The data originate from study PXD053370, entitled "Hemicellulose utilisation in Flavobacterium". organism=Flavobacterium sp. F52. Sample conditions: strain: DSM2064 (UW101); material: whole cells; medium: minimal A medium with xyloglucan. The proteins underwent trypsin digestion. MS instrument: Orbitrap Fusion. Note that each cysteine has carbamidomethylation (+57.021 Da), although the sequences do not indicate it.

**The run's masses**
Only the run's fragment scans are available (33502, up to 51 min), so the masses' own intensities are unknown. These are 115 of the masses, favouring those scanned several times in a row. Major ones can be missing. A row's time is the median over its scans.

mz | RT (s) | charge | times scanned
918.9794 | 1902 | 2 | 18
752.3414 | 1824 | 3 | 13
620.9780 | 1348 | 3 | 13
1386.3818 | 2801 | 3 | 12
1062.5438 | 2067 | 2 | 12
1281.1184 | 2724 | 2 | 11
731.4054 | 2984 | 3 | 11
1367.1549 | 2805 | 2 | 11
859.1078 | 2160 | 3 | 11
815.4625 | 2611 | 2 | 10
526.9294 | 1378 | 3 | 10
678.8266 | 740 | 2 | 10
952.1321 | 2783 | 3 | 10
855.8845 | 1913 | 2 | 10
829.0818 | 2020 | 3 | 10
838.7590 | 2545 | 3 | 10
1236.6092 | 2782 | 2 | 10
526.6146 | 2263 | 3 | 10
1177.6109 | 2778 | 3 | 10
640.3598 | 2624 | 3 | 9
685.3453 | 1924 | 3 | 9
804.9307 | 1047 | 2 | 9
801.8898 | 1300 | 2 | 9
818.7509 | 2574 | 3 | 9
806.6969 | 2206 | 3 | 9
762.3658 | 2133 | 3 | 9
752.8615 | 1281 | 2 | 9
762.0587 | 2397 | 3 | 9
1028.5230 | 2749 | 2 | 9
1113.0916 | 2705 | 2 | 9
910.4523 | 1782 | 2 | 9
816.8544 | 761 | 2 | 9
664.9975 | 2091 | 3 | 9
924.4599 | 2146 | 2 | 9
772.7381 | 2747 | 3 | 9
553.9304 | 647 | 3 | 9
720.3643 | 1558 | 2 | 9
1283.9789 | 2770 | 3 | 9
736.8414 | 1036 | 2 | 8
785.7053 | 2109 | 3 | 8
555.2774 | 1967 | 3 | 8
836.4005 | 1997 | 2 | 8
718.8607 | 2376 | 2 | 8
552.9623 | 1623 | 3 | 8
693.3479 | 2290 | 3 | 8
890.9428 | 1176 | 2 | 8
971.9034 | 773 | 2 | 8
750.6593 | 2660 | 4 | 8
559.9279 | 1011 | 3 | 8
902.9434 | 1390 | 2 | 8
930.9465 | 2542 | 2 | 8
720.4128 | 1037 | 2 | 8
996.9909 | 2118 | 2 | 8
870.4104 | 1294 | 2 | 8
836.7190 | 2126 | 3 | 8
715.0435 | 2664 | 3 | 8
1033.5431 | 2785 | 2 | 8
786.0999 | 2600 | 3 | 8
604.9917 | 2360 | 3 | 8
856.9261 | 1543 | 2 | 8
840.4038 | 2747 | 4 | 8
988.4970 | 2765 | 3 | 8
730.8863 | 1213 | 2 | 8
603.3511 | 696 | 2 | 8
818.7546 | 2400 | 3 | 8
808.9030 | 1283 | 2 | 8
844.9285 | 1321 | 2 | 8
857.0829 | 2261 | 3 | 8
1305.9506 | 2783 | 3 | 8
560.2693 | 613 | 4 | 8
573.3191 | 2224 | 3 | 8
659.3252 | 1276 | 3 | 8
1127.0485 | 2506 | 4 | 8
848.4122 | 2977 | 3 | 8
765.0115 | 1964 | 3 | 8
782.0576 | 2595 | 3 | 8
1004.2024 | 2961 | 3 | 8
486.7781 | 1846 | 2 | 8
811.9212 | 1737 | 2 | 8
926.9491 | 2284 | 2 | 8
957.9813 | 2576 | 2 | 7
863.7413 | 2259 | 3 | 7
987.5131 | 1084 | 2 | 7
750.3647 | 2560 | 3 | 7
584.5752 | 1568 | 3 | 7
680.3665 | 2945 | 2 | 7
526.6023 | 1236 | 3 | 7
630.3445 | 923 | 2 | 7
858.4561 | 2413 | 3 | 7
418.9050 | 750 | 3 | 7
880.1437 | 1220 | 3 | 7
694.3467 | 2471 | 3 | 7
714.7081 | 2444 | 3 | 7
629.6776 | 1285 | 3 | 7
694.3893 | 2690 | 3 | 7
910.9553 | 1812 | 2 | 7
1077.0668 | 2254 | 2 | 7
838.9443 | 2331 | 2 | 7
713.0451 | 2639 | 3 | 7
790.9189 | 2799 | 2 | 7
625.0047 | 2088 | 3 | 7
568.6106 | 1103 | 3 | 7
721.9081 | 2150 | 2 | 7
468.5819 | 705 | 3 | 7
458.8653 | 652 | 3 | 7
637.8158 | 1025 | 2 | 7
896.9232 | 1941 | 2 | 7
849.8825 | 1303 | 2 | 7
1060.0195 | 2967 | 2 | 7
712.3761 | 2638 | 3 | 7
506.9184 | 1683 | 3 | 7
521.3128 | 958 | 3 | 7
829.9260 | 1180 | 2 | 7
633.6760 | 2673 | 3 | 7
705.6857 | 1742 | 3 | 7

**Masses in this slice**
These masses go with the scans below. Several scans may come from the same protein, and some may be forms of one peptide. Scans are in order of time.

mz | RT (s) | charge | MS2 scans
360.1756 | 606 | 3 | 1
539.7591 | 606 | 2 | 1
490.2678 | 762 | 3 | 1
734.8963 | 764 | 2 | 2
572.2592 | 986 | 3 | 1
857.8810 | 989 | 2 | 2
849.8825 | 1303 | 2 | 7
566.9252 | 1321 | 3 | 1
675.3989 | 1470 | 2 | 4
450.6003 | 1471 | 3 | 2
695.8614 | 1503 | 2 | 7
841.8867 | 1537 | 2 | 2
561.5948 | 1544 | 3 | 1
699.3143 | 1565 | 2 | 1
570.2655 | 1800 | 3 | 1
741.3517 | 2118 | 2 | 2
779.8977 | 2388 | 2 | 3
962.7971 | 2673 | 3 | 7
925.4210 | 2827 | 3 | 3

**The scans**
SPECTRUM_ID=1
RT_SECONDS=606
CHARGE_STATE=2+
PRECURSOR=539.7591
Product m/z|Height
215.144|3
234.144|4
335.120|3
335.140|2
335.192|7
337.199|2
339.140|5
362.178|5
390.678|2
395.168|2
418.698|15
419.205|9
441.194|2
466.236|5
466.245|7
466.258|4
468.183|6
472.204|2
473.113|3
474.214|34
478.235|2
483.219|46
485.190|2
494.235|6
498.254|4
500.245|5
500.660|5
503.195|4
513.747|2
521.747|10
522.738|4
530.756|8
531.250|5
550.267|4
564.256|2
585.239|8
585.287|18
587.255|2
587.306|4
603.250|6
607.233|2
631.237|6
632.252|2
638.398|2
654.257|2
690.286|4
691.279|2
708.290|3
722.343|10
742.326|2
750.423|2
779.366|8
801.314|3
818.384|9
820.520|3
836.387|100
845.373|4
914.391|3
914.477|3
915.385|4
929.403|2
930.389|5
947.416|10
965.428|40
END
Peak assignments: 234.144 y2, 335.192 y3, 498.254 y4, 585.287 y5, 722.343 y6, 779.366 y7, 836.387 y8, 418.698 y8(2+), 965.428 y9, 483.219 y9(2+), 494.235 b5, 845.373 b8, 818.384 y8-18, 947.416 y9-18, 474.214 y9-18(2+), 914.391 b9-18, 466.236 a5, 530.756 precursor-18(2+), 531.250 precursor-17(2+), 339.140 int GGHS
Best candidate: IEGGHSYTSK
Chance of being right: 99%
Lower-ranked matches: none in contention
Source protein: Alpha-xylosidase (yicI_1, A0AAC9D1D9, Flavobacterium anhuiense)

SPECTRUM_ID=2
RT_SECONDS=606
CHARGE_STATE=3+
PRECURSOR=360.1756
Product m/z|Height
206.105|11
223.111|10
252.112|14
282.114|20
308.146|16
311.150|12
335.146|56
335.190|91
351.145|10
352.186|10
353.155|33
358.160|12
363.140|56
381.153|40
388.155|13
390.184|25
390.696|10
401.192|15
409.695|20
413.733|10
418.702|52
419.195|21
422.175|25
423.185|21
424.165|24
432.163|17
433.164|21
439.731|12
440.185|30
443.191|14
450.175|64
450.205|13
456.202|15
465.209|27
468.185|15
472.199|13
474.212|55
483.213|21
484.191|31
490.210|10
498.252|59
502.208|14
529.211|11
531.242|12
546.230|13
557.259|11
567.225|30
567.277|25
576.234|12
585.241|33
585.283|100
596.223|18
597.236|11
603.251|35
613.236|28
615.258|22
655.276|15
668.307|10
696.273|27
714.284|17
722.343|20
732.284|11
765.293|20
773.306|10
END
The same neutral mass as scan 1, in a different charge state and at about the same time. The peaks in common include scan 1's y3, y4, y5, y6, y8(2+) and y9(2+).
Peak assignments: 335.190 y3, 498.252 y4, 585.283 y5, 722.343 y6, 390.184 y7(2+), 418.702 y8(2+), 483.213 y9(2+), 423.185 b8(2+), 567.277 y5-18, 353.155 y6-17(2+), 409.695 y8-18(2+), 474.212 y9-18(2+)
Best candidate: IEGGHSYTSK
Chance of being right: 99%
Lower-ranked matches: none in contention
Source protein: Alpha-xylosidase (yicI_1, A0AAC9D1D9, Flavobacterium anhuiense)

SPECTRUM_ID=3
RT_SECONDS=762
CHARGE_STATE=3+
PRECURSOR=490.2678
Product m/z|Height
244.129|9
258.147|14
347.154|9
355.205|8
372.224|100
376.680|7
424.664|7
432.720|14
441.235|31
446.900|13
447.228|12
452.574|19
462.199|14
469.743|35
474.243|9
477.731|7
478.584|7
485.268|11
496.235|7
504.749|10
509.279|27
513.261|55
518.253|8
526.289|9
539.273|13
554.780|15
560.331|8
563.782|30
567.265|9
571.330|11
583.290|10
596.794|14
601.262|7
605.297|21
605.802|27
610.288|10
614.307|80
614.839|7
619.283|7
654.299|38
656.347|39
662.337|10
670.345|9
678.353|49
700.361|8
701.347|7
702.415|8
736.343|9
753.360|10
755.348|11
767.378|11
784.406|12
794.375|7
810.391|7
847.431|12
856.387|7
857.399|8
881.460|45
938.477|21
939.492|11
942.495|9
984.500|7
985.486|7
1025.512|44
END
Peak assignments: 372.224 y3, 509.279 y4, 656.347 y5, 784.406 y6, 881.460 y7, 441.235 y7(2+), 938.477 y8, 469.743 y8(2+), 1025.512 y9, 513.261 y9(2+), 563.782 y10(2+), 614.307 y11(2+), 678.353 y12(2+), 452.574 y12(3+), 258.147 y2-17, 767.378 y6-17, 432.720 y7-17(2+), 504.749 y9-17(2+), 554.780 y10-18(2+), 605.297 y11-18(2+), 942.495 b9-18, 347.154 int TTSG, 605.802 y11-18(2+) 13C
Best candidate: IKTTSGPQFHPQK
Chance of being right: 99%
Lower-ranked matches: none in contention
Source protein: Alpha-xylosidase (yicI_1, A0AAC9D1D9, Flavobacterium anhuiense)

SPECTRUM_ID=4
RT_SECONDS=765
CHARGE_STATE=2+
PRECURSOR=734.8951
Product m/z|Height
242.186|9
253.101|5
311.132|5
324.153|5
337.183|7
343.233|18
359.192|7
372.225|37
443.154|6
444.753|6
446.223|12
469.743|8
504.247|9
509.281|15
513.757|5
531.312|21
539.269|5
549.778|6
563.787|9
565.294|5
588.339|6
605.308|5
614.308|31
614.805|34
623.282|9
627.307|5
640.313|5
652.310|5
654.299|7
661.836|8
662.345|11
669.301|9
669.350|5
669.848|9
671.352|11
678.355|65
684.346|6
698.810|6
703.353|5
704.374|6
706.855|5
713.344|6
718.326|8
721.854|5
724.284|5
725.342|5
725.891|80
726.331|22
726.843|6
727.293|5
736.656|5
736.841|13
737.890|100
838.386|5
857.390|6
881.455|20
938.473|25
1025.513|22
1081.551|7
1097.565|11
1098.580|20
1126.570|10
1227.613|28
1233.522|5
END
Same neutral mass as scan 3, in a different charge state and at about the same time. Recurring here: that scan's y4, y7, y8, y8(2+), y9, y10(2+), y11(2+) and y12(2+).
Peak assignments: 372.225 y3, 509.281 y4, 881.455 y7, 938.473 y8, 469.743 y8(2+), 1025.513 y9, 1126.570 y10, 563.787 y10(2+), 1227.613 y11, 614.308 y11(2+), 678.355 y12(2+), 242.186 b2, 343.233 b3, 531.312 b5, 588.339 b6, 1097.565 b10, 661.836 b12(2+), 504.247 y9-18(2+), 605.308 y11-18(2+), 669.350 y12-18(2+), 669.848 y12-17(2+), 725.891 precursor-18(2+), 614.805 y11(2+) 13C
Best candidate: IKTTSGPQFHPQK
Chance of being right: 99%
Lower-ranked matches: none in contention
Source protein: Alpha-xylosidase (yicI_1, A0AAC9D1D9, Flavobacterium anhuiense)

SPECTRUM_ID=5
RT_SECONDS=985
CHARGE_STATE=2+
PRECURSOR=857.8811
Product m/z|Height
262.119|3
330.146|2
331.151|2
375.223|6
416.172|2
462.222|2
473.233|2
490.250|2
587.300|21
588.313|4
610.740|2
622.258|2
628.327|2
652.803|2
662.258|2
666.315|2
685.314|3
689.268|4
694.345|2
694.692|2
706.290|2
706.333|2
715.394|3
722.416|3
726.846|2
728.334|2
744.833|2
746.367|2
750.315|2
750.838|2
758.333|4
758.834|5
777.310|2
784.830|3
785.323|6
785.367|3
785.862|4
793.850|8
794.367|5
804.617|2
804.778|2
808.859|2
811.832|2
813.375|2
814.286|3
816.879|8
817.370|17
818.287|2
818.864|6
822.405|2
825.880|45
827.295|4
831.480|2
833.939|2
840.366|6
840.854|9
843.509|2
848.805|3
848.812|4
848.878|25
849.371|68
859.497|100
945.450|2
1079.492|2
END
Peak assignments: 375.223 y3, 490.250 y4, 587.300 y5, 715.394 y6, 758.333 y12(2+), 793.850 y13(2+), 706.290 b6, 784.830 b13(2+), 330.146 b3-17, 689.268 b6-17, 662.258 b11-17(2+), 825.880 precursor-64(2+), 848.878 precursor-18(2+), 849.371 precursor-17(2+), 758.834 y12(2+) 13C
Best candidate: QAFNNMM(ox)M(ox)KPDVEK
Chance of being right: 90%
Lower-ranked matches: none in contention
Source protein: Alpha-xylosidase (yicI_1, A0AAC9D1D9, Flavobacterium anhuiense)

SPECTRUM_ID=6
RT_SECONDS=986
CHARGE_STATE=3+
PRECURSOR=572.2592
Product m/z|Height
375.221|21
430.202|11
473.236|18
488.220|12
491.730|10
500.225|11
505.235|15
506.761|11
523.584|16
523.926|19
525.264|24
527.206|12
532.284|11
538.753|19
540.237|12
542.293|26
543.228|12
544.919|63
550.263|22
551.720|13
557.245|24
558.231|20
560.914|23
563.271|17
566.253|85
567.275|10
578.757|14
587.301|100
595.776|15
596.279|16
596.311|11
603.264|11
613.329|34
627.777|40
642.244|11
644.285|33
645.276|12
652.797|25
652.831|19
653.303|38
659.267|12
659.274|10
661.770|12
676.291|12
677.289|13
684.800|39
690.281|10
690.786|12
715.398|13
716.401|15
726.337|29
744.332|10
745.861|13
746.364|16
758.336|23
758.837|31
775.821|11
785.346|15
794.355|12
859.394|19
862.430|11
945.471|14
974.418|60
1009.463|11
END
Same neutral mass as scan 5, in a different charge state and at about the same time. Shared peaks include that scan's y3, y5, y6 and y12(2+).
Peak assignments: 375.221 y3, 587.301 y5, 715.398 y6, 862.430 y7, 1009.463 y8, 505.235 y8(2+), 627.777 y10(2+), 684.800 y11(2+), 758.336 y12(2+), 945.471 y8-64, 473.236 y8-64(2+), 595.776 y10-64(2+), 652.797 y11-64(2+), 676.291 y11-17(2+), 726.337 y12-64(2+), 785.346 y13-17(2+), 557.245 b5-18, 558.231 b5-17, 661.770 b11-18(2+), 775.821 b13-18(2+), 566.253 precursor-18(3+), 596.279 y10-64(2+) 13C, 653.303 y11-64(2+) 13C, 758.837 y12(2+) 13C
Best candidate: QAFNNMM(ox)M(ox)KPDVEK
Chance of being right: 98%
Lower-ranked matches: none in contention
Source protein: Alpha-xylosidase (yicI_1, A0AAC9D1D9, Flavobacterium anhuiense)

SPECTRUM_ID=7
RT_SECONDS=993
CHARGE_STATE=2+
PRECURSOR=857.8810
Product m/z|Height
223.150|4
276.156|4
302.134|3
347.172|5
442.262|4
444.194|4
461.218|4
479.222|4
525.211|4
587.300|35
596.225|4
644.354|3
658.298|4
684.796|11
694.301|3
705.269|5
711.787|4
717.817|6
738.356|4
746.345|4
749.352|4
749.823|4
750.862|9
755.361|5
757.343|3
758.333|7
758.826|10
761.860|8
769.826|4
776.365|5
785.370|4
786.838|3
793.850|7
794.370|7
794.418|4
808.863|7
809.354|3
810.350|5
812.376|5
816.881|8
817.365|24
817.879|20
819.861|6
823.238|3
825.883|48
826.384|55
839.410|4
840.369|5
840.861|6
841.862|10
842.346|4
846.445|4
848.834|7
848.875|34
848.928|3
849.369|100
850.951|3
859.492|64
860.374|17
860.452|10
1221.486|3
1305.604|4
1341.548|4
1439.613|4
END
The same precursor as scan 5 and at about the same time. A modification may sit on another residue here, which would move the fragments between the two sites. Shared peaks include scan 5's y5, y12(2+) and y13(2+).
Peak assignments: 276.156 y2, 587.300 y5, 846.445 y7, 684.796 y11(2+), 758.333 y12(2+), 793.850 y13(2+), 347.172 b3, 461.218 b4, 1439.613 b12, 749.823 y12-17(2+), 761.860 y13-64(2+), 444.194 b4-17, 658.298 b6-64, 705.269 b6-17, 711.787 b12-17(2+), 825.883 precursor-64(2+), 848.875 precursor-18(2+), 849.369 precursor-17(2+), 826.384 precursor-64(2+) 13C
Best candidate: QAFNNM(ox)M(ox)MKPDVEK
Chance of being right: 95%
Lower-ranked matches: none in contention
Source protein: Alpha-xylosidase (yicI_1, A0AAC9D1D9, Flavobacterium anhuiense)

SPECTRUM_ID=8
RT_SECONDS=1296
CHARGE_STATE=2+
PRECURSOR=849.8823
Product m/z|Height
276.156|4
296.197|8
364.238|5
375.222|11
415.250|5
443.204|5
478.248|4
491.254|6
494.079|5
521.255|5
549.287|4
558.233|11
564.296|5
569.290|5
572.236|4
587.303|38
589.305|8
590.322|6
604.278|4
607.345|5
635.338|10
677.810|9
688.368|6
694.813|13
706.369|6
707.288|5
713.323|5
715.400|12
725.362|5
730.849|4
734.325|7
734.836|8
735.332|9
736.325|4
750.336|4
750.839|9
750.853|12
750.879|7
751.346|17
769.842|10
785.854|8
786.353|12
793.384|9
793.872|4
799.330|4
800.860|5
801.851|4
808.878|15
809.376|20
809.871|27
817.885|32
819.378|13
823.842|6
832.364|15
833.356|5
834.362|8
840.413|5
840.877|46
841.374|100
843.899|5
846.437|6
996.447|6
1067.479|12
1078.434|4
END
Against scan 7, the neutral mass is about 16.00 Da lighter. Recurring here: that scan's y2, y5 and y7. Moved by the same mass, divided by the ion's charge: that scan's y12(2+) to 750.336, y13(2+) to 785.854.
Peak assignments: 276.156 y2, 375.222 y3, 587.303 y5, 715.400 y6, 846.437 y7, 750.336 y12(2+), 785.854 y13(2+), 569.290 y5-18, 443.204 b4-18, 558.233 b5-17, 817.885 precursor-64(2+), 840.877 precursor-18(2+), 841.374 precursor-17(2+), 786.353 y13(2+) 13C
Best candidate: QAFNNM(ox)MMKPDVEK
Chance of being right: 55%
Lower-ranked matches: QAFNNMM(ox)MKPDVEK (prob. 40%)
Localization is not certain.
Source protein: Alpha-xylosidase (yicI_1, A0AAC9D1D9, Flavobacterium anhuiense)

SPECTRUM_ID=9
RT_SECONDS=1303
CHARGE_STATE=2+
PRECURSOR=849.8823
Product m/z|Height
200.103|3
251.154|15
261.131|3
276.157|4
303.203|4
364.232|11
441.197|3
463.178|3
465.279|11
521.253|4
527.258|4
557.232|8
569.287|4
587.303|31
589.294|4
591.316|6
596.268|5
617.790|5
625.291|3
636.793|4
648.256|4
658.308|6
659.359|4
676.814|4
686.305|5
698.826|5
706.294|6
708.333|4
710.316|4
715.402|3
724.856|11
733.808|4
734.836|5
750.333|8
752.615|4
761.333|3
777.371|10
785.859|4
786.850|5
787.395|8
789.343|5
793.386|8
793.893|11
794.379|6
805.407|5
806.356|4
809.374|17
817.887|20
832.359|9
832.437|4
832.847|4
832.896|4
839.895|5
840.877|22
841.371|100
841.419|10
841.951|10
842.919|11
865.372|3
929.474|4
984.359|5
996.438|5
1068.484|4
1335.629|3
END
Against scan 7, the neutral mass is about 16.00 Da lighter. The peaks in common include that scan's y2 and y5. Moved by the same mass, divided by the ion's charge: that scan's y12(2+) to 750.333, y13(2+) to 785.859.
Peak assignments: 276.157 y2, 587.303 y5, 715.402 y6, 676.814 y11(2+), 750.333 y12(2+), 785.859 y13(2+), 200.103 b2, 706.294 b6, 984.359 b8, 569.287 y5-18, 929.474 y8-64, 596.268 b10-18(2+), 817.887 precursor-64(2+), 840.877 precursor-18(2+), 841.371 precursor-17(2+), 441.197 int PDVE
Best candidate: QAFNNMM(ox)MKPDVEK
Chance of being right: 55%
Lower-ranked matches: QAFNNMMM(ox)KPDVEK (prob. 25%); QAFNNM(ox)MMKPDVEK (prob. 20%)
Localization is not certain.
Source protein: Alpha-xylosidase (yicI_1, A0AAC9D1D9, Flavobacterium anhuiense)

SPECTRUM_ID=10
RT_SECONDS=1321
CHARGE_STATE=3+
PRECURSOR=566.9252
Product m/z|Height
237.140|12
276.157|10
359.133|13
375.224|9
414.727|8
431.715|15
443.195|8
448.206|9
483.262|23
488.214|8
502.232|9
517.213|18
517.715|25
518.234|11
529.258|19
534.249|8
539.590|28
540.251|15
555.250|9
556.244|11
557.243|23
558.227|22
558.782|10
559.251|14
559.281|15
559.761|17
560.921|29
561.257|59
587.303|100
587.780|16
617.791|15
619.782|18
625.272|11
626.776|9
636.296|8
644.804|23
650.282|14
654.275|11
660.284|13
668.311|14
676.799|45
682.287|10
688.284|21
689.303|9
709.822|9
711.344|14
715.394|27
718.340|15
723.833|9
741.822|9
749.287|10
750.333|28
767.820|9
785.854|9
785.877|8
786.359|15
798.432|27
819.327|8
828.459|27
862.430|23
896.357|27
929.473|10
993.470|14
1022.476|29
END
Compared with scan 7, the neutral mass is about 15.99 Da lighter. Recurring here: scan 7's y2 and y5. Shifted by that mass, divided by the ion's charge: scan 7's y11(2+) to 676.799, y12(2+) to 750.333, y13(2+) to 785.854.
Peak assignments: 276.157 y2, 375.224 y3, 587.303 y5, 715.394 y6, 862.430 y7, 431.715 y7(2+), 993.470 y8, 619.782 y10(2+), 676.799 y11(2+), 750.333 y12(2+), 785.854 y13(2+), 798.432 y7-64, 929.473 y8-64, 587.780 y10-64(2+), 644.804 y11-64(2+), 718.340 y12-64(2+), 741.822 y12-17(2+), 443.195 b4-18, 557.243 b5-18, 558.227 b5-17, 688.284 b6-18, 819.327 b7-18, 767.820 b13-18(2+), 560.921 precursor-18(3+), 561.257 precursor-17(3+), 488.214 int M(ox)KPD, 786.359 y13(2+) 13C
Best candidate: QAFNNMMM(ox)KPDVEK
Chance of being right: 99%
Lower-ranked matches: none in contention
Source protein: Alpha-xylosidase (yicI_1, A0AAC9D1D9, Flavobacterium anhuiense)

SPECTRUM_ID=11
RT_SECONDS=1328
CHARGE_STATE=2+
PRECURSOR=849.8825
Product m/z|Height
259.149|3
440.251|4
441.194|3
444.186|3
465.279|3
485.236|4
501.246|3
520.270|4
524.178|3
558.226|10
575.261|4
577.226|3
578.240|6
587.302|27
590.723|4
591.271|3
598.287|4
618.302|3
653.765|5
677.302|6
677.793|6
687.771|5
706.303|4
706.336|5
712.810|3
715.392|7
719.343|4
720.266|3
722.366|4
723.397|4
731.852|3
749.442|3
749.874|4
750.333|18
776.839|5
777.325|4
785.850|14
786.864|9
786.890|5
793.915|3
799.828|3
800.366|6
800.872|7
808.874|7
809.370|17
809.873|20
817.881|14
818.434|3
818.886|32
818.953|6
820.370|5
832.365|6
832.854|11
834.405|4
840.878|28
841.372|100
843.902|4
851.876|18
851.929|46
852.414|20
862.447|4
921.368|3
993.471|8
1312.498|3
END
The same neutral mass as scan 10, in a different charge state and at about the same time. Shared peaks include that scan's y5, y6, y7, y8, y12(2+) and y13(2+).
Peak assignments: 587.302 y5, 715.392 y6, 862.447 y7, 993.471 y8, 750.333 y12(2+), 785.850 y13(2+), 575.261 b5, 706.303 b6, 776.839 b13(2+), 444.186 b4-17, 558.226 b5-17, 653.765 b11-18(2+), 817.881 precursor-64(2+), 840.878 precursor-18(2+), 841.372 precursor-17(2+), 440.251 int KPDV, 441.194 int PDVE
Best candidate: QAFNNMMM(ox)KPDVEK
Chance of being right: 80%
Lower-ranked matches: QAFNNMM(ox)MKPDVEK (prob. 20%)
Localization is not certain.
Source protein: Alpha-xylosidase (yicI_1, A0AAC9D1D9, Flavobacterium anhuiense)

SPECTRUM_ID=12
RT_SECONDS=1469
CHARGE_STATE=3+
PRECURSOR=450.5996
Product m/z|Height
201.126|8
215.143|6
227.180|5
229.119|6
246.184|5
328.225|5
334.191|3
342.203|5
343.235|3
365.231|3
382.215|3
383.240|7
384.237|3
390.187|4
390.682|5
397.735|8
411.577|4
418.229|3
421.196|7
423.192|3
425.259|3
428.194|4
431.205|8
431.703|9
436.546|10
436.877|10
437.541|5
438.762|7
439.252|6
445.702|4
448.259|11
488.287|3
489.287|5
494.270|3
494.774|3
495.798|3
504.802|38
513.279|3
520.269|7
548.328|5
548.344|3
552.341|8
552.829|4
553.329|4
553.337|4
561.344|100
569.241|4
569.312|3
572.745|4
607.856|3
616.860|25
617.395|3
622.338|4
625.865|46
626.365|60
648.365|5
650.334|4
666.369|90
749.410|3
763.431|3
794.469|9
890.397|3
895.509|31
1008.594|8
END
Peak assignments: 246.184 y2, 383.240 y3, 569.312 y4, 666.369 y5, 794.469 y6, 397.735 y6(2+), 895.509 y7, 448.259 y7(2+), 1008.594 y8, 504.802 y8(2+), 561.344 y9(2+), 625.865 y10(2+), 229.119 b2, 342.203 b3, 365.231 y3-18, 439.252 y7-18(2+), 495.798 y8-18(2+), 552.341 y9-18(2+), 552.829 y9-17(2+), 616.860 y10-18(2+), 201.126 a2, 343.235 int LTK, 421.196 int PWH, 513.279 int TKPW, 520.269 int PWHV, 553.329 y9-17(2+) 13C, 626.365 y10(2+) 13C
Best candidate: VEILTKPWHVK
Chance of being right: 99%
Lower-ranked matches: none in contention
Source protein: Alpha-xylosidase (yicI_1, A0AAC9D1D9, Flavobacterium anhuiense)

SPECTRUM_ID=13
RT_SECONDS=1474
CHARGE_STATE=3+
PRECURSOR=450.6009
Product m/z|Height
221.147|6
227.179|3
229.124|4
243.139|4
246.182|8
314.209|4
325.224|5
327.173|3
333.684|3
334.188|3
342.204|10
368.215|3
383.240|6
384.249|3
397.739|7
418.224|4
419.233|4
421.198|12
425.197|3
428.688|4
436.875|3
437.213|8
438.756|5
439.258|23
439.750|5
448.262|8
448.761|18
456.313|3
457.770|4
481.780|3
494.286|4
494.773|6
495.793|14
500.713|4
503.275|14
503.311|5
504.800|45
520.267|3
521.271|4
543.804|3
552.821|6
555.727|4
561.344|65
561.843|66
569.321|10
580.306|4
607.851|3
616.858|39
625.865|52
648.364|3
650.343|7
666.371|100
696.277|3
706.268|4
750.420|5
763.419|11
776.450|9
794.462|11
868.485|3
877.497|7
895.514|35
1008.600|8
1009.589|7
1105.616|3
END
The same precursor as scan 12 and at about the same time. Shared peaks include that scan's y6, y6(2+), y7, y7(2+), y8, y8(2+), y9(2+) and y10(2+).
Peak assignments: 246.182 y2, 383.240 y3, 569.321 y4, 666.371 y5, 333.684 y5(2+), 794.462 y6, 397.739 y6(2+), 895.514 y7, 448.262 y7(2+), 1008.600 y8, 504.800 y8(2+), 561.344 y9(2+), 625.865 y10(2+), 342.204 b3, 552.821 b9(2+), 877.497 y7-18, 439.258 y7-18(2+), 439.750 y7-17(2+), 495.793 y8-18(2+), 616.858 y10-18(2+), 543.804 b9-18(2+), 314.209 a3, 421.198 int PWH, 520.267 int PWHV, 561.843 y9(2+) 13C
Best candidate: VEILTKPWHVK
Chance of being right: 99%
Lower-ranked matches: none in contention
Source protein: Alpha-xylosidase (yicI_1, A0AAC9D1D9, Flavobacterium anhuiense)

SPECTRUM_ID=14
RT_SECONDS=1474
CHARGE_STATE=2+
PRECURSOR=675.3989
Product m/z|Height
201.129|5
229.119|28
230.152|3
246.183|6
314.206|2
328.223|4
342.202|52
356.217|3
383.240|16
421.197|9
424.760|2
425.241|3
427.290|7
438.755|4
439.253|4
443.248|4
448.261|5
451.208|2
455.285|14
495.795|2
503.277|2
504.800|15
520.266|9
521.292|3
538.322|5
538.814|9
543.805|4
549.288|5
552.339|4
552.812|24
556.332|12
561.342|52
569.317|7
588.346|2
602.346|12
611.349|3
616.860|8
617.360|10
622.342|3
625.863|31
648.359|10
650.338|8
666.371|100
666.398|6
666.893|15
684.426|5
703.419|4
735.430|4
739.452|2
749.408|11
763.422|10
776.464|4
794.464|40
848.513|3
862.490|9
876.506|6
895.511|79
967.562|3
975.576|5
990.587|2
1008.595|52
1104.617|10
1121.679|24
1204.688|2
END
Same neutral mass as scan 13, in a different charge state and at about the same time. The peaks in common include scan 13's y5, y6, y7, y7(2+), y8, y8(2+), y9(2+) and y10(2+).
Peak assignments: 246.183 y2, 383.240 y3, 569.317 y4, 666.371 y5, 794.464 y6, 895.511 y7, 448.261 y7(2+), 1008.595 y8, 504.800 y8(2+), 1121.679 y9, 561.342 y9(2+), 625.863 y10(2+), 229.119 b2, 342.202 b3, 455.285 b4, 556.332 b5, 684.426 b6, 967.562 b8, 1104.617 b9, 552.812 b9(2+), 602.346 b10(2+), 439.253 y7-18(2+), 990.587 y8-18, 495.795 y8-18(2+), 552.339 y9-18(2+), 616.860 y10-18(2+), 538.322 b5-18, 543.805 b9-18(2+), 314.206 a3, 427.290 a4, 666.398 precursor-18(2+), 328.223 int ILT, 356.217 int EIL, 421.197 int PWH, 520.266 int PWHV, 549.288 int KPWH, 617.360 y10-18(2+) 13C
Best candidate: VEILTKPWHVK
Chance of being right: 99%
Lower-ranked matches: none in contention
Source protein: Alpha-xylosidase (yicI_1, A0AAC9D1D9, Flavobacterium anhuiense)

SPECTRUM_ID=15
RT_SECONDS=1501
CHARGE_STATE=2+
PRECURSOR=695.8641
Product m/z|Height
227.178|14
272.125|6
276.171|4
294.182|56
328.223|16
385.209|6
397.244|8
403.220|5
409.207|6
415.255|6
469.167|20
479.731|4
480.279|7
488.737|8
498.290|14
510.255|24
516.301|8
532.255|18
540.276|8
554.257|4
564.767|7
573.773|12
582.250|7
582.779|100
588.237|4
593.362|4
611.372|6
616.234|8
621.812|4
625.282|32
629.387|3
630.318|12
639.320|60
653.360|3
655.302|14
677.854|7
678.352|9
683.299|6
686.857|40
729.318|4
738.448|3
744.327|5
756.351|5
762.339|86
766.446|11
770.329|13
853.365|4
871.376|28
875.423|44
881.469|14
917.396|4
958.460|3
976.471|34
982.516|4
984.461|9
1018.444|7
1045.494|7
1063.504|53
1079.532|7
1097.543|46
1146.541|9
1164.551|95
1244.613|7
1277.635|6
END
Peak assignments: 294.182 y2, 409.207 y3, 510.255 y4, 625.282 y5, 762.339 y6, 875.423 y7, 976.471 y8, 488.737 y8(2+), 1063.504 y9, 532.255 y9(2+), 1164.551 y10, 582.779 y10(2+), 1277.635 y11, 639.320 y11(2+), 227.178 b2, 328.223 b3, 415.255 b4, 516.301 b5, 629.387 b6, 766.446 b7, 881.469 b8, 982.516 b9, 1097.543 b10, 1244.613 b11, 276.171 y2-18, 744.327 y6-18, 958.460 y8-18, 479.731 y8-18(2+), 1045.494 y9-18, 1146.541 y10-18, 573.773 y10-18(2+), 630.318 y11-18(2+), 397.244 b4-18, 498.290 b5-18, 611.372 b6-18, 1079.532 b10-18, 540.276 b10-18(2+), 738.448 a7, 686.857 precursor-18(2+), 403.220 int LTST, 469.167 int HDTD
Best candidate: LLTSTLHDTDFK
Chance of being right: 99%
Lower-ranked matches: none in contention
Source protein: Alpha-xylosidase (yicI_1, A0AAC9D1D9, Flavobacterium anhuiense)

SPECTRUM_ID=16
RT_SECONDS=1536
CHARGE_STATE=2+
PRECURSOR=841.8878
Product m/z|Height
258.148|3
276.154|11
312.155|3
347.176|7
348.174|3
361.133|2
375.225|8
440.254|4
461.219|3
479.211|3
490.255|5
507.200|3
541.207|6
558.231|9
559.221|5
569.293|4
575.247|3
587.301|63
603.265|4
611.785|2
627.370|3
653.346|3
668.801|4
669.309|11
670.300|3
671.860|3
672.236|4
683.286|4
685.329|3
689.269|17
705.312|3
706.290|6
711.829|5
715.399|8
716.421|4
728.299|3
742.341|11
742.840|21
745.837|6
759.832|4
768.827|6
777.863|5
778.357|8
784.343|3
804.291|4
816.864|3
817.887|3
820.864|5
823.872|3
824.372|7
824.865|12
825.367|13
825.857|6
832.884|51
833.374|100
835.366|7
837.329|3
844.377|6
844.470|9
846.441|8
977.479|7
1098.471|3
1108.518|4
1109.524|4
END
Against scan 10, this peptide measures about 15.99 Da lighter. The peaks in common include that scan's y2, y3, y5 and y6. Moved by the same mass, divided by the ion's charge: scan 10's y7 to 846.441, y8 to 977.479, y10(2+) to 611.785, y11(2+) to 668.801, y12(2+) to 742.341.
Peak assignments: 276.154 y2, 375.225 y3, 490.255 y4, 587.301 y5, 715.399 y6, 846.441 y7, 977.479 y8, 1108.518 y9, 611.785 y10(2+), 668.801 y11(2+), 742.341 y12(2+), 777.863 y13(2+), 347.176 b3, 461.219 b4, 575.247 b5, 706.290 b6, 837.329 b7, 768.827 b13(2+), 258.148 y2-18, 569.293 y5-18, 603.265 y10-17(2+), 558.231 b5-17, 689.269 b6-17, 759.832 b13-18(2+), 832.884 precursor-18(2+), 833.374 precursor-17(2+), 312.155 int PDV, 440.254 int KPDV, 507.200 int FNNM, 1109.524 y9 13C
Best candidate: QAFNNMMMKPDVEK
Chance of being right: 99%
Lower-ranked matches: none in contention
Source protein: Alpha-xylosidase (yicI_1, A0AAC9D1D9, Flavobacterium anhuiense)

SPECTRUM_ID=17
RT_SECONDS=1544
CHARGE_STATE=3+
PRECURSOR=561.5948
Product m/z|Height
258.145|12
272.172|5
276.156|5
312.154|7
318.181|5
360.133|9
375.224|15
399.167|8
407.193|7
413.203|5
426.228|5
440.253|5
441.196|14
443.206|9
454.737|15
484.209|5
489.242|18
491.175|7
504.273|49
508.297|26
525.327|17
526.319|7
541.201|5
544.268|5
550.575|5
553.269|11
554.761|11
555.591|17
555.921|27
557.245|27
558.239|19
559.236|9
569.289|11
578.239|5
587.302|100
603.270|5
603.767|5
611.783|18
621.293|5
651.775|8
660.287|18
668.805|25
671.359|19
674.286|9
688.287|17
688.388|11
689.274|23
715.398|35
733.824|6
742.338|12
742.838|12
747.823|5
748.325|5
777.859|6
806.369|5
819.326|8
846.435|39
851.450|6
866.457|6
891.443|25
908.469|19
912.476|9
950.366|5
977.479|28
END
The same neutral mass as scan 16, in a different charge state and at about the same time. Recurring here: scan 16's y5, y6, y7, y8, y10(2+), y11(2+), y12(2+) and y13(2+).
Peak assignments: 276.156 y2, 375.224 y3, 587.302 y5, 715.398 y6, 846.435 y7, 977.479 y8, 489.242 y8(2+), 554.761 y9(2+), 611.783 y10(2+), 668.805 y11(2+), 742.338 y12(2+), 777.859 y13(2+), 258.145 y2-18, 569.289 y5-18, 603.270 y10-17(2+), 660.287 y11-17(2+), 733.824 y12-17(2+), 443.206 b4-18, 557.245 b5-18, 688.287 b6-18, 689.274 b6-17, 819.326 b7-18, 950.366 b8-18, 555.591 precursor-18(3+), 555.921 precursor-17(3+), 312.154 int PDV, 360.133 int NNM, 441.196 int PDVE, 491.175 int NNMM, 603.767 y10-17(2+) 13C, 742.838 y12(2+) 13C
Best candidate: QAFNNMMMKPDVEK
Chance of being right: 99%
Lower-ranked matches: none in contention
Source protein: Alpha-xylosidase (yicI_1, A0AAC9D1D9, Flavobacterium anhuiense)

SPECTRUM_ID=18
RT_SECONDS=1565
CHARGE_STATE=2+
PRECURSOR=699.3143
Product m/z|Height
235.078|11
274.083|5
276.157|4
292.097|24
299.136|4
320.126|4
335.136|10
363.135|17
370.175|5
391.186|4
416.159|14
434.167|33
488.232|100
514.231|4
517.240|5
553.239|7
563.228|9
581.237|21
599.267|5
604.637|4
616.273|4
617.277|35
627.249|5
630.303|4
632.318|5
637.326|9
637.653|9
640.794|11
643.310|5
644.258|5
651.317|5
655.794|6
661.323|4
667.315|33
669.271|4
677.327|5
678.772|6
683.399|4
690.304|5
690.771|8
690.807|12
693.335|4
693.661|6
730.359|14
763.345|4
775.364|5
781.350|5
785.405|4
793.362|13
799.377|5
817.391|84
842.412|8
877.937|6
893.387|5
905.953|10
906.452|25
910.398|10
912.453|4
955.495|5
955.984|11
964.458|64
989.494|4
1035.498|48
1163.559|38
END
Peak assignments: 276.157 y2, 391.186 y3, 488.232 y4, 617.277 y5, 730.359 y6, 817.391 y7, 964.458 y8, 1035.498 y9, 1163.559 y11, 655.794 y12(2+), 235.078 b2, 292.097 b3, 363.135 b4, 434.167 b5, 581.237 b6, 781.350 b8, 910.398 b9, 599.267 y5-18, 799.377 y7-18, 274.083 b3-18, 299.136 b4-64, 370.175 b5-64, 416.159 b5-18, 517.240 b6-64, 563.228 b6-18, 763.345 b8-18, 335.136 a4, 553.239 a6, 667.315 precursor-64(2+), 690.304 precursor-18(2+), 690.807 precursor-17(2+)
Best candidate: SM(ox)GAAFSLEPDEK
Chance of being right: 99%
Lower-ranked matches: none in contention
Source protein: Alpha-xylosidase (yicI_1, A0AAC9D1D9, Flavobacterium anhuiense)

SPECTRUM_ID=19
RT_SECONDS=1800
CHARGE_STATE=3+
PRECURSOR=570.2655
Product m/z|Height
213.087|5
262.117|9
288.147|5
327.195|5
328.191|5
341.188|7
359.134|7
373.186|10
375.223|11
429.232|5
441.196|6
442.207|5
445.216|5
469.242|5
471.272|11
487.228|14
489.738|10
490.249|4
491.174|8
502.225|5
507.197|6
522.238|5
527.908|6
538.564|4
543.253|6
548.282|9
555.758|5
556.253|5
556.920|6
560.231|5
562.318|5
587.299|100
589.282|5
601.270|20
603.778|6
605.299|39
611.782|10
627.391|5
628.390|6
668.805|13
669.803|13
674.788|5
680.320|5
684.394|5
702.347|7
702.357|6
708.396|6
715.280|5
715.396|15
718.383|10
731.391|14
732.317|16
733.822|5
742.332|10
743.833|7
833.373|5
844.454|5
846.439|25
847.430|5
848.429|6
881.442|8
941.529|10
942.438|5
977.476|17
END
Against scan 17, this peptide measures about 26.01 Da heavier. The peaks in common include that scan's y3, y5, y6, y7, y8, y10(2+), y11(2+) and y12(2+).
Peak assignments: 375.223 y3, 490.249 y4, 587.299 y5, 715.396 y6, 846.439 y7, 977.476 y8, 611.782 y10(2+), 668.805 y11(2+), 742.332 y12(2+), 373.186 b3, 487.228 b4, 601.270 b5, 732.317 b6, 733.822 y12-17(2+), 715.280 b6-17, 213.087 int PD, 262.117 int FN, 441.196 int PDVE, 491.174 int NNMM, 507.197 int FNNM
Best candidate: (+26)-QAFNNMMMKPDVEK
Chance of being right: 90%
Lower-ranked matches: none in contention
Source protein: Alpha-xylosidase (yicI_1, A0AAC9D1D9, Flavobacterium anhuiense)

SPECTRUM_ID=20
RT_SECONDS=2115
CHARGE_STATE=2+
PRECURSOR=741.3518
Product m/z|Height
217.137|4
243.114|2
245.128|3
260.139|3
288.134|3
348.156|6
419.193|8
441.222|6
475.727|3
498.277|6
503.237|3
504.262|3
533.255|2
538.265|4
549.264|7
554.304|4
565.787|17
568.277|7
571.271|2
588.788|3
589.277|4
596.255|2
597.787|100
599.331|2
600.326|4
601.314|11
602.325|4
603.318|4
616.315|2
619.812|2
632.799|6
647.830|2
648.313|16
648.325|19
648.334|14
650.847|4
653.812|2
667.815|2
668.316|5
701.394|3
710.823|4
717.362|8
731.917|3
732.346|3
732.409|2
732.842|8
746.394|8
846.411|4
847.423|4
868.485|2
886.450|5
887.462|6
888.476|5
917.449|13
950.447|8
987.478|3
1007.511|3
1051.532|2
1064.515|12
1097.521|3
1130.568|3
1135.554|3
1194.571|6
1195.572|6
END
Peak assignments: 498.277 y4, 599.331 y5, 746.394 y6, 950.447 y8, 475.727 y8(2+), 1097.521 y9, 549.264 y9(2+), 1194.571 y10, 597.787 y10(2+), 648.313 y11(2+), 288.134 b2, 589.277 b5, 886.450 y8-64, 1130.568 y10-64, 565.787 y10-64(2+), 588.788 y10-18(2+), 616.315 y11-64(2+), 571.271 b5-18, 260.139 a2, 732.346 precursor-18(2+), 732.842 precursor-17(2+), 245.128 int PF, 596.255 int PFGM(ox)F, 1195.572 y10 13C
Best candidate: WTPFGM(ox)FTSHVR
Chance of being right: 99%
Lower-ranked matches: none in contention
Source protein: a variant or close relative of Alpha-xylosidase (yicI_1, A0AAC9D1D9, Flavobacterium anhuiense)

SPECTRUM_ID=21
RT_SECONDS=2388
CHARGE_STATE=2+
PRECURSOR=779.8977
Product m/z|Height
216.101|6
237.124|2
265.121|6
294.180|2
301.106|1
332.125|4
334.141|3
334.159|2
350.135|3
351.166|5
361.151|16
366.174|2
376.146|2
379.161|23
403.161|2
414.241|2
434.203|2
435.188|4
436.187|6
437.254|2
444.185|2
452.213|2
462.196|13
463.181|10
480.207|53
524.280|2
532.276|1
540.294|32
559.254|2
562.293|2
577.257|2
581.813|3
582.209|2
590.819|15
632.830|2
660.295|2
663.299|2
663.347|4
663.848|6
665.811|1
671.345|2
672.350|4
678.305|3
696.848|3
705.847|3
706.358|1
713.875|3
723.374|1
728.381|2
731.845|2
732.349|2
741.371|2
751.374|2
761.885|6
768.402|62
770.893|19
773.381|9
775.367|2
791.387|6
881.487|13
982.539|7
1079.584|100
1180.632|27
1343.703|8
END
Peak assignments: 437.254 y3, 524.280 y4, 671.345 y5, 768.402 y6, 881.487 y7, 982.539 y8, 1079.584 y9, 540.294 y9(2+), 1180.632 y10, 590.819 y10(2+), 1343.703 y11, 672.350 y11(2+), 216.101 b2, 379.161 b3, 480.207 b4, 577.257 b5, 678.305 b6, 791.387 b7, 751.374 y6-17, 581.813 y10-18(2+), 663.347 y11-18(2+), 663.848 y11-17(2+), 713.875 y12-18(2+), 361.151 b3-18, 462.196 b4-18, 463.181 b4-17, 559.254 b5-18, 660.295 b6-18, 773.381 b7-18, 351.166 a3, 452.213 a4, 770.893 precursor-18(2+)
Best candidate: NTYTPTLPFSYVR
Chance of being right: 99%
Lower-ranked matches: none in contention
Source protein: Alpha-xylosidase (yicI_1, A0AAC9D1D9, Flavobacterium anhuiense)

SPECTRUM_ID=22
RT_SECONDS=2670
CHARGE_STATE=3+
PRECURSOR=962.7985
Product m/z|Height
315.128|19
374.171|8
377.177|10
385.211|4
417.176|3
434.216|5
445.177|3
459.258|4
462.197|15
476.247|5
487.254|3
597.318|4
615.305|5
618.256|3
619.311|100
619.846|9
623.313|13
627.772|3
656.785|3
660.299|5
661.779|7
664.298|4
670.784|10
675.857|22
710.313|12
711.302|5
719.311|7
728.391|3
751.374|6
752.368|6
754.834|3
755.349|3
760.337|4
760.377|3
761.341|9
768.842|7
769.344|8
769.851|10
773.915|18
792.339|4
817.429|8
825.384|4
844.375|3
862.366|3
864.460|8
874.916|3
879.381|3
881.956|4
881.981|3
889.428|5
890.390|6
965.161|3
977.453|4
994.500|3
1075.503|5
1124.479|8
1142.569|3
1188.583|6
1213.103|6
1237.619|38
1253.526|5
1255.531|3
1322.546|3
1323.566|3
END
Peak assignments: 377.177 y3, 476.247 y4, 623.313 y5, 751.374 y6, 864.460 y7, 1237.619 y10, 619.311 y10(2+), 675.857 y11(2+), 773.915 y13(2+), 817.429 y14(2+), 881.956 y15(2+), 1213.103 y21(2+), 315.128 b3, 462.197 b4, 660.299 b6, 761.341 b7, 890.390 b8, 1124.479 b10, 1253.526 b11, 445.177 b4-17, 1322.546 b12-18, 374.171 int EFP, 487.254 int LPFE
Best candidate: ANEFPTTEYAESPVLPFEIQFVSDR
Chance of being right: 90%
Lower-ranked matches: ANEFPTTEYEASPVLPFEIQFVSDR (prob. 5%)
More than one sequence is compatible with the scan.
Source protein: Alpha-xylosidase (yicI_1, A0AAC9D1D9, Flavobacterium anhuiense)

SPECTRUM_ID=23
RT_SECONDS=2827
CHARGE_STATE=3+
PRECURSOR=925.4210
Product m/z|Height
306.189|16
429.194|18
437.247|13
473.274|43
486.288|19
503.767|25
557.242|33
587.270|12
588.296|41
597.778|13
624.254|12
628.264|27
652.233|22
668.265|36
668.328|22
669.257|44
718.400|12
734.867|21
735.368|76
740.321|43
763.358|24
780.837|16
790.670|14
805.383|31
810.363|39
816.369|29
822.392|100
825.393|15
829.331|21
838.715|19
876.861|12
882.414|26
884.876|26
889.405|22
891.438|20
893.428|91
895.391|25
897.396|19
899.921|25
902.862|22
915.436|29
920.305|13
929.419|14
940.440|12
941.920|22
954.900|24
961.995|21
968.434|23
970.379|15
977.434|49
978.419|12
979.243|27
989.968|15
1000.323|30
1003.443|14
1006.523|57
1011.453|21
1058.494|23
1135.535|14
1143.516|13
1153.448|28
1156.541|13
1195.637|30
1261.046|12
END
Peak assignments: 473.274 y5, 588.296 y6, 735.368 y7, 822.392 y8, 893.428 y9, 1006.523 y10, 503.767 y10(2+), 816.369 y15(2+), 940.440 y17(2+), 1135.535 y20(2+), 668.265 b5, 895.391 b7, 1143.516 b9, 805.383 y8-17, 978.419 b8-18, 429.194 int ADEL
Best candidate: DFQNYLNTFYFADELASFDPATGK
Chance of being right: 90%
Lower-ranked matches: none in contention
Source protein: Alpha-xylosidase (yicI_1, A0AAC9D1D9, Flavobacterium anhuiense)

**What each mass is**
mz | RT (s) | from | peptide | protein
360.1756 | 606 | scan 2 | IEGGHSYTSK | Alpha-xylosidase (A0AAC9D1D9)
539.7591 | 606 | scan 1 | IEGGHSYTSK | Alpha-xylosidase (A0AAC9D1D9)
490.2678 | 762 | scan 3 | IKTTSGPQFHPQK | Alpha-xylosidase (A0AAC9D1D9)
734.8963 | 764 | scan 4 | IKTTSGPQFHPQK | Alpha-xylosidase (A0AAC9D1D9)
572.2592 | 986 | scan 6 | QAFNNMM(ox)M(ox)KPDVEK | Alpha-xylosidase (A0AAC9D1D9)
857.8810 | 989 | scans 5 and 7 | QAFNNM(ox)M(ox)MKPDVEK | Alpha-xylosidase (A0AAC9D1D9)
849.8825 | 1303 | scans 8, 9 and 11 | QAFNNMMM(ox)KPDVEK (site uncertain) | Alpha-xylosidase (A0AAC9D1D9)
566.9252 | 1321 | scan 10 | QAFNNMMM(ox)KPDVEK | Alpha-xylosidase (A0AAC9D1D9)
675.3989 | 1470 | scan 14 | VEILTKPWHVK | Alpha-xylosidase (A0AAC9D1D9)
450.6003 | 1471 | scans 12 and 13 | VEILTKPWHVK | Alpha-xylosidase (A0AAC9D1D9)
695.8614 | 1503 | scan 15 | LLTSTLHDTDFK | Alpha-xylosidase (A0AAC9D1D9)
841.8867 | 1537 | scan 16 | QAFNNMMMKPDVEK | Alpha-xylosidase (A0AAC9D1D9)
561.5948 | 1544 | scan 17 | QAFNNMMMKPDVEK | Alpha-xylosidase (A0AAC9D1D9)
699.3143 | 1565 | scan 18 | SM(ox)GAAFSLEPDEK | Alpha-xylosidase (A0AAC9D1D9)
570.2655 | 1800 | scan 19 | (+26)-QAFNNMMMKPDVEK | Alpha-xylosidase (A0AAC9D1D9)
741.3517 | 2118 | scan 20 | WTPFGM(ox)FTSHVR | a variant or close relative of Alpha-xylosidase (A0AAC9D1D9)
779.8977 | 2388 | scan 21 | NTYTPTLPFSYVR | Alpha-xylosidase (A0AAC9D1D9)
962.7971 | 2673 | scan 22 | ANEFPTTEYAESPVLPFEIQFVSDR | Alpha-xylosidase (A0AAC9D1D9)
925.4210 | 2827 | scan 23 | DFQNYLNTFYFADELASFDPATGK | Alpha-xylosidase (A0AAC9D1D9)

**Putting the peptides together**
- Scans 1, 2, 3, 4, 5, 6, 7, 8, 9, 10, 11, 12, 13, 14, 15, 16, 17, 18, 19, 20, 21, 22 and 23: 10 peptides of Alpha-xylosidase (yicI_1, A0AAC9D1D9, Flavobacterium anhuiense) or of its close relatives.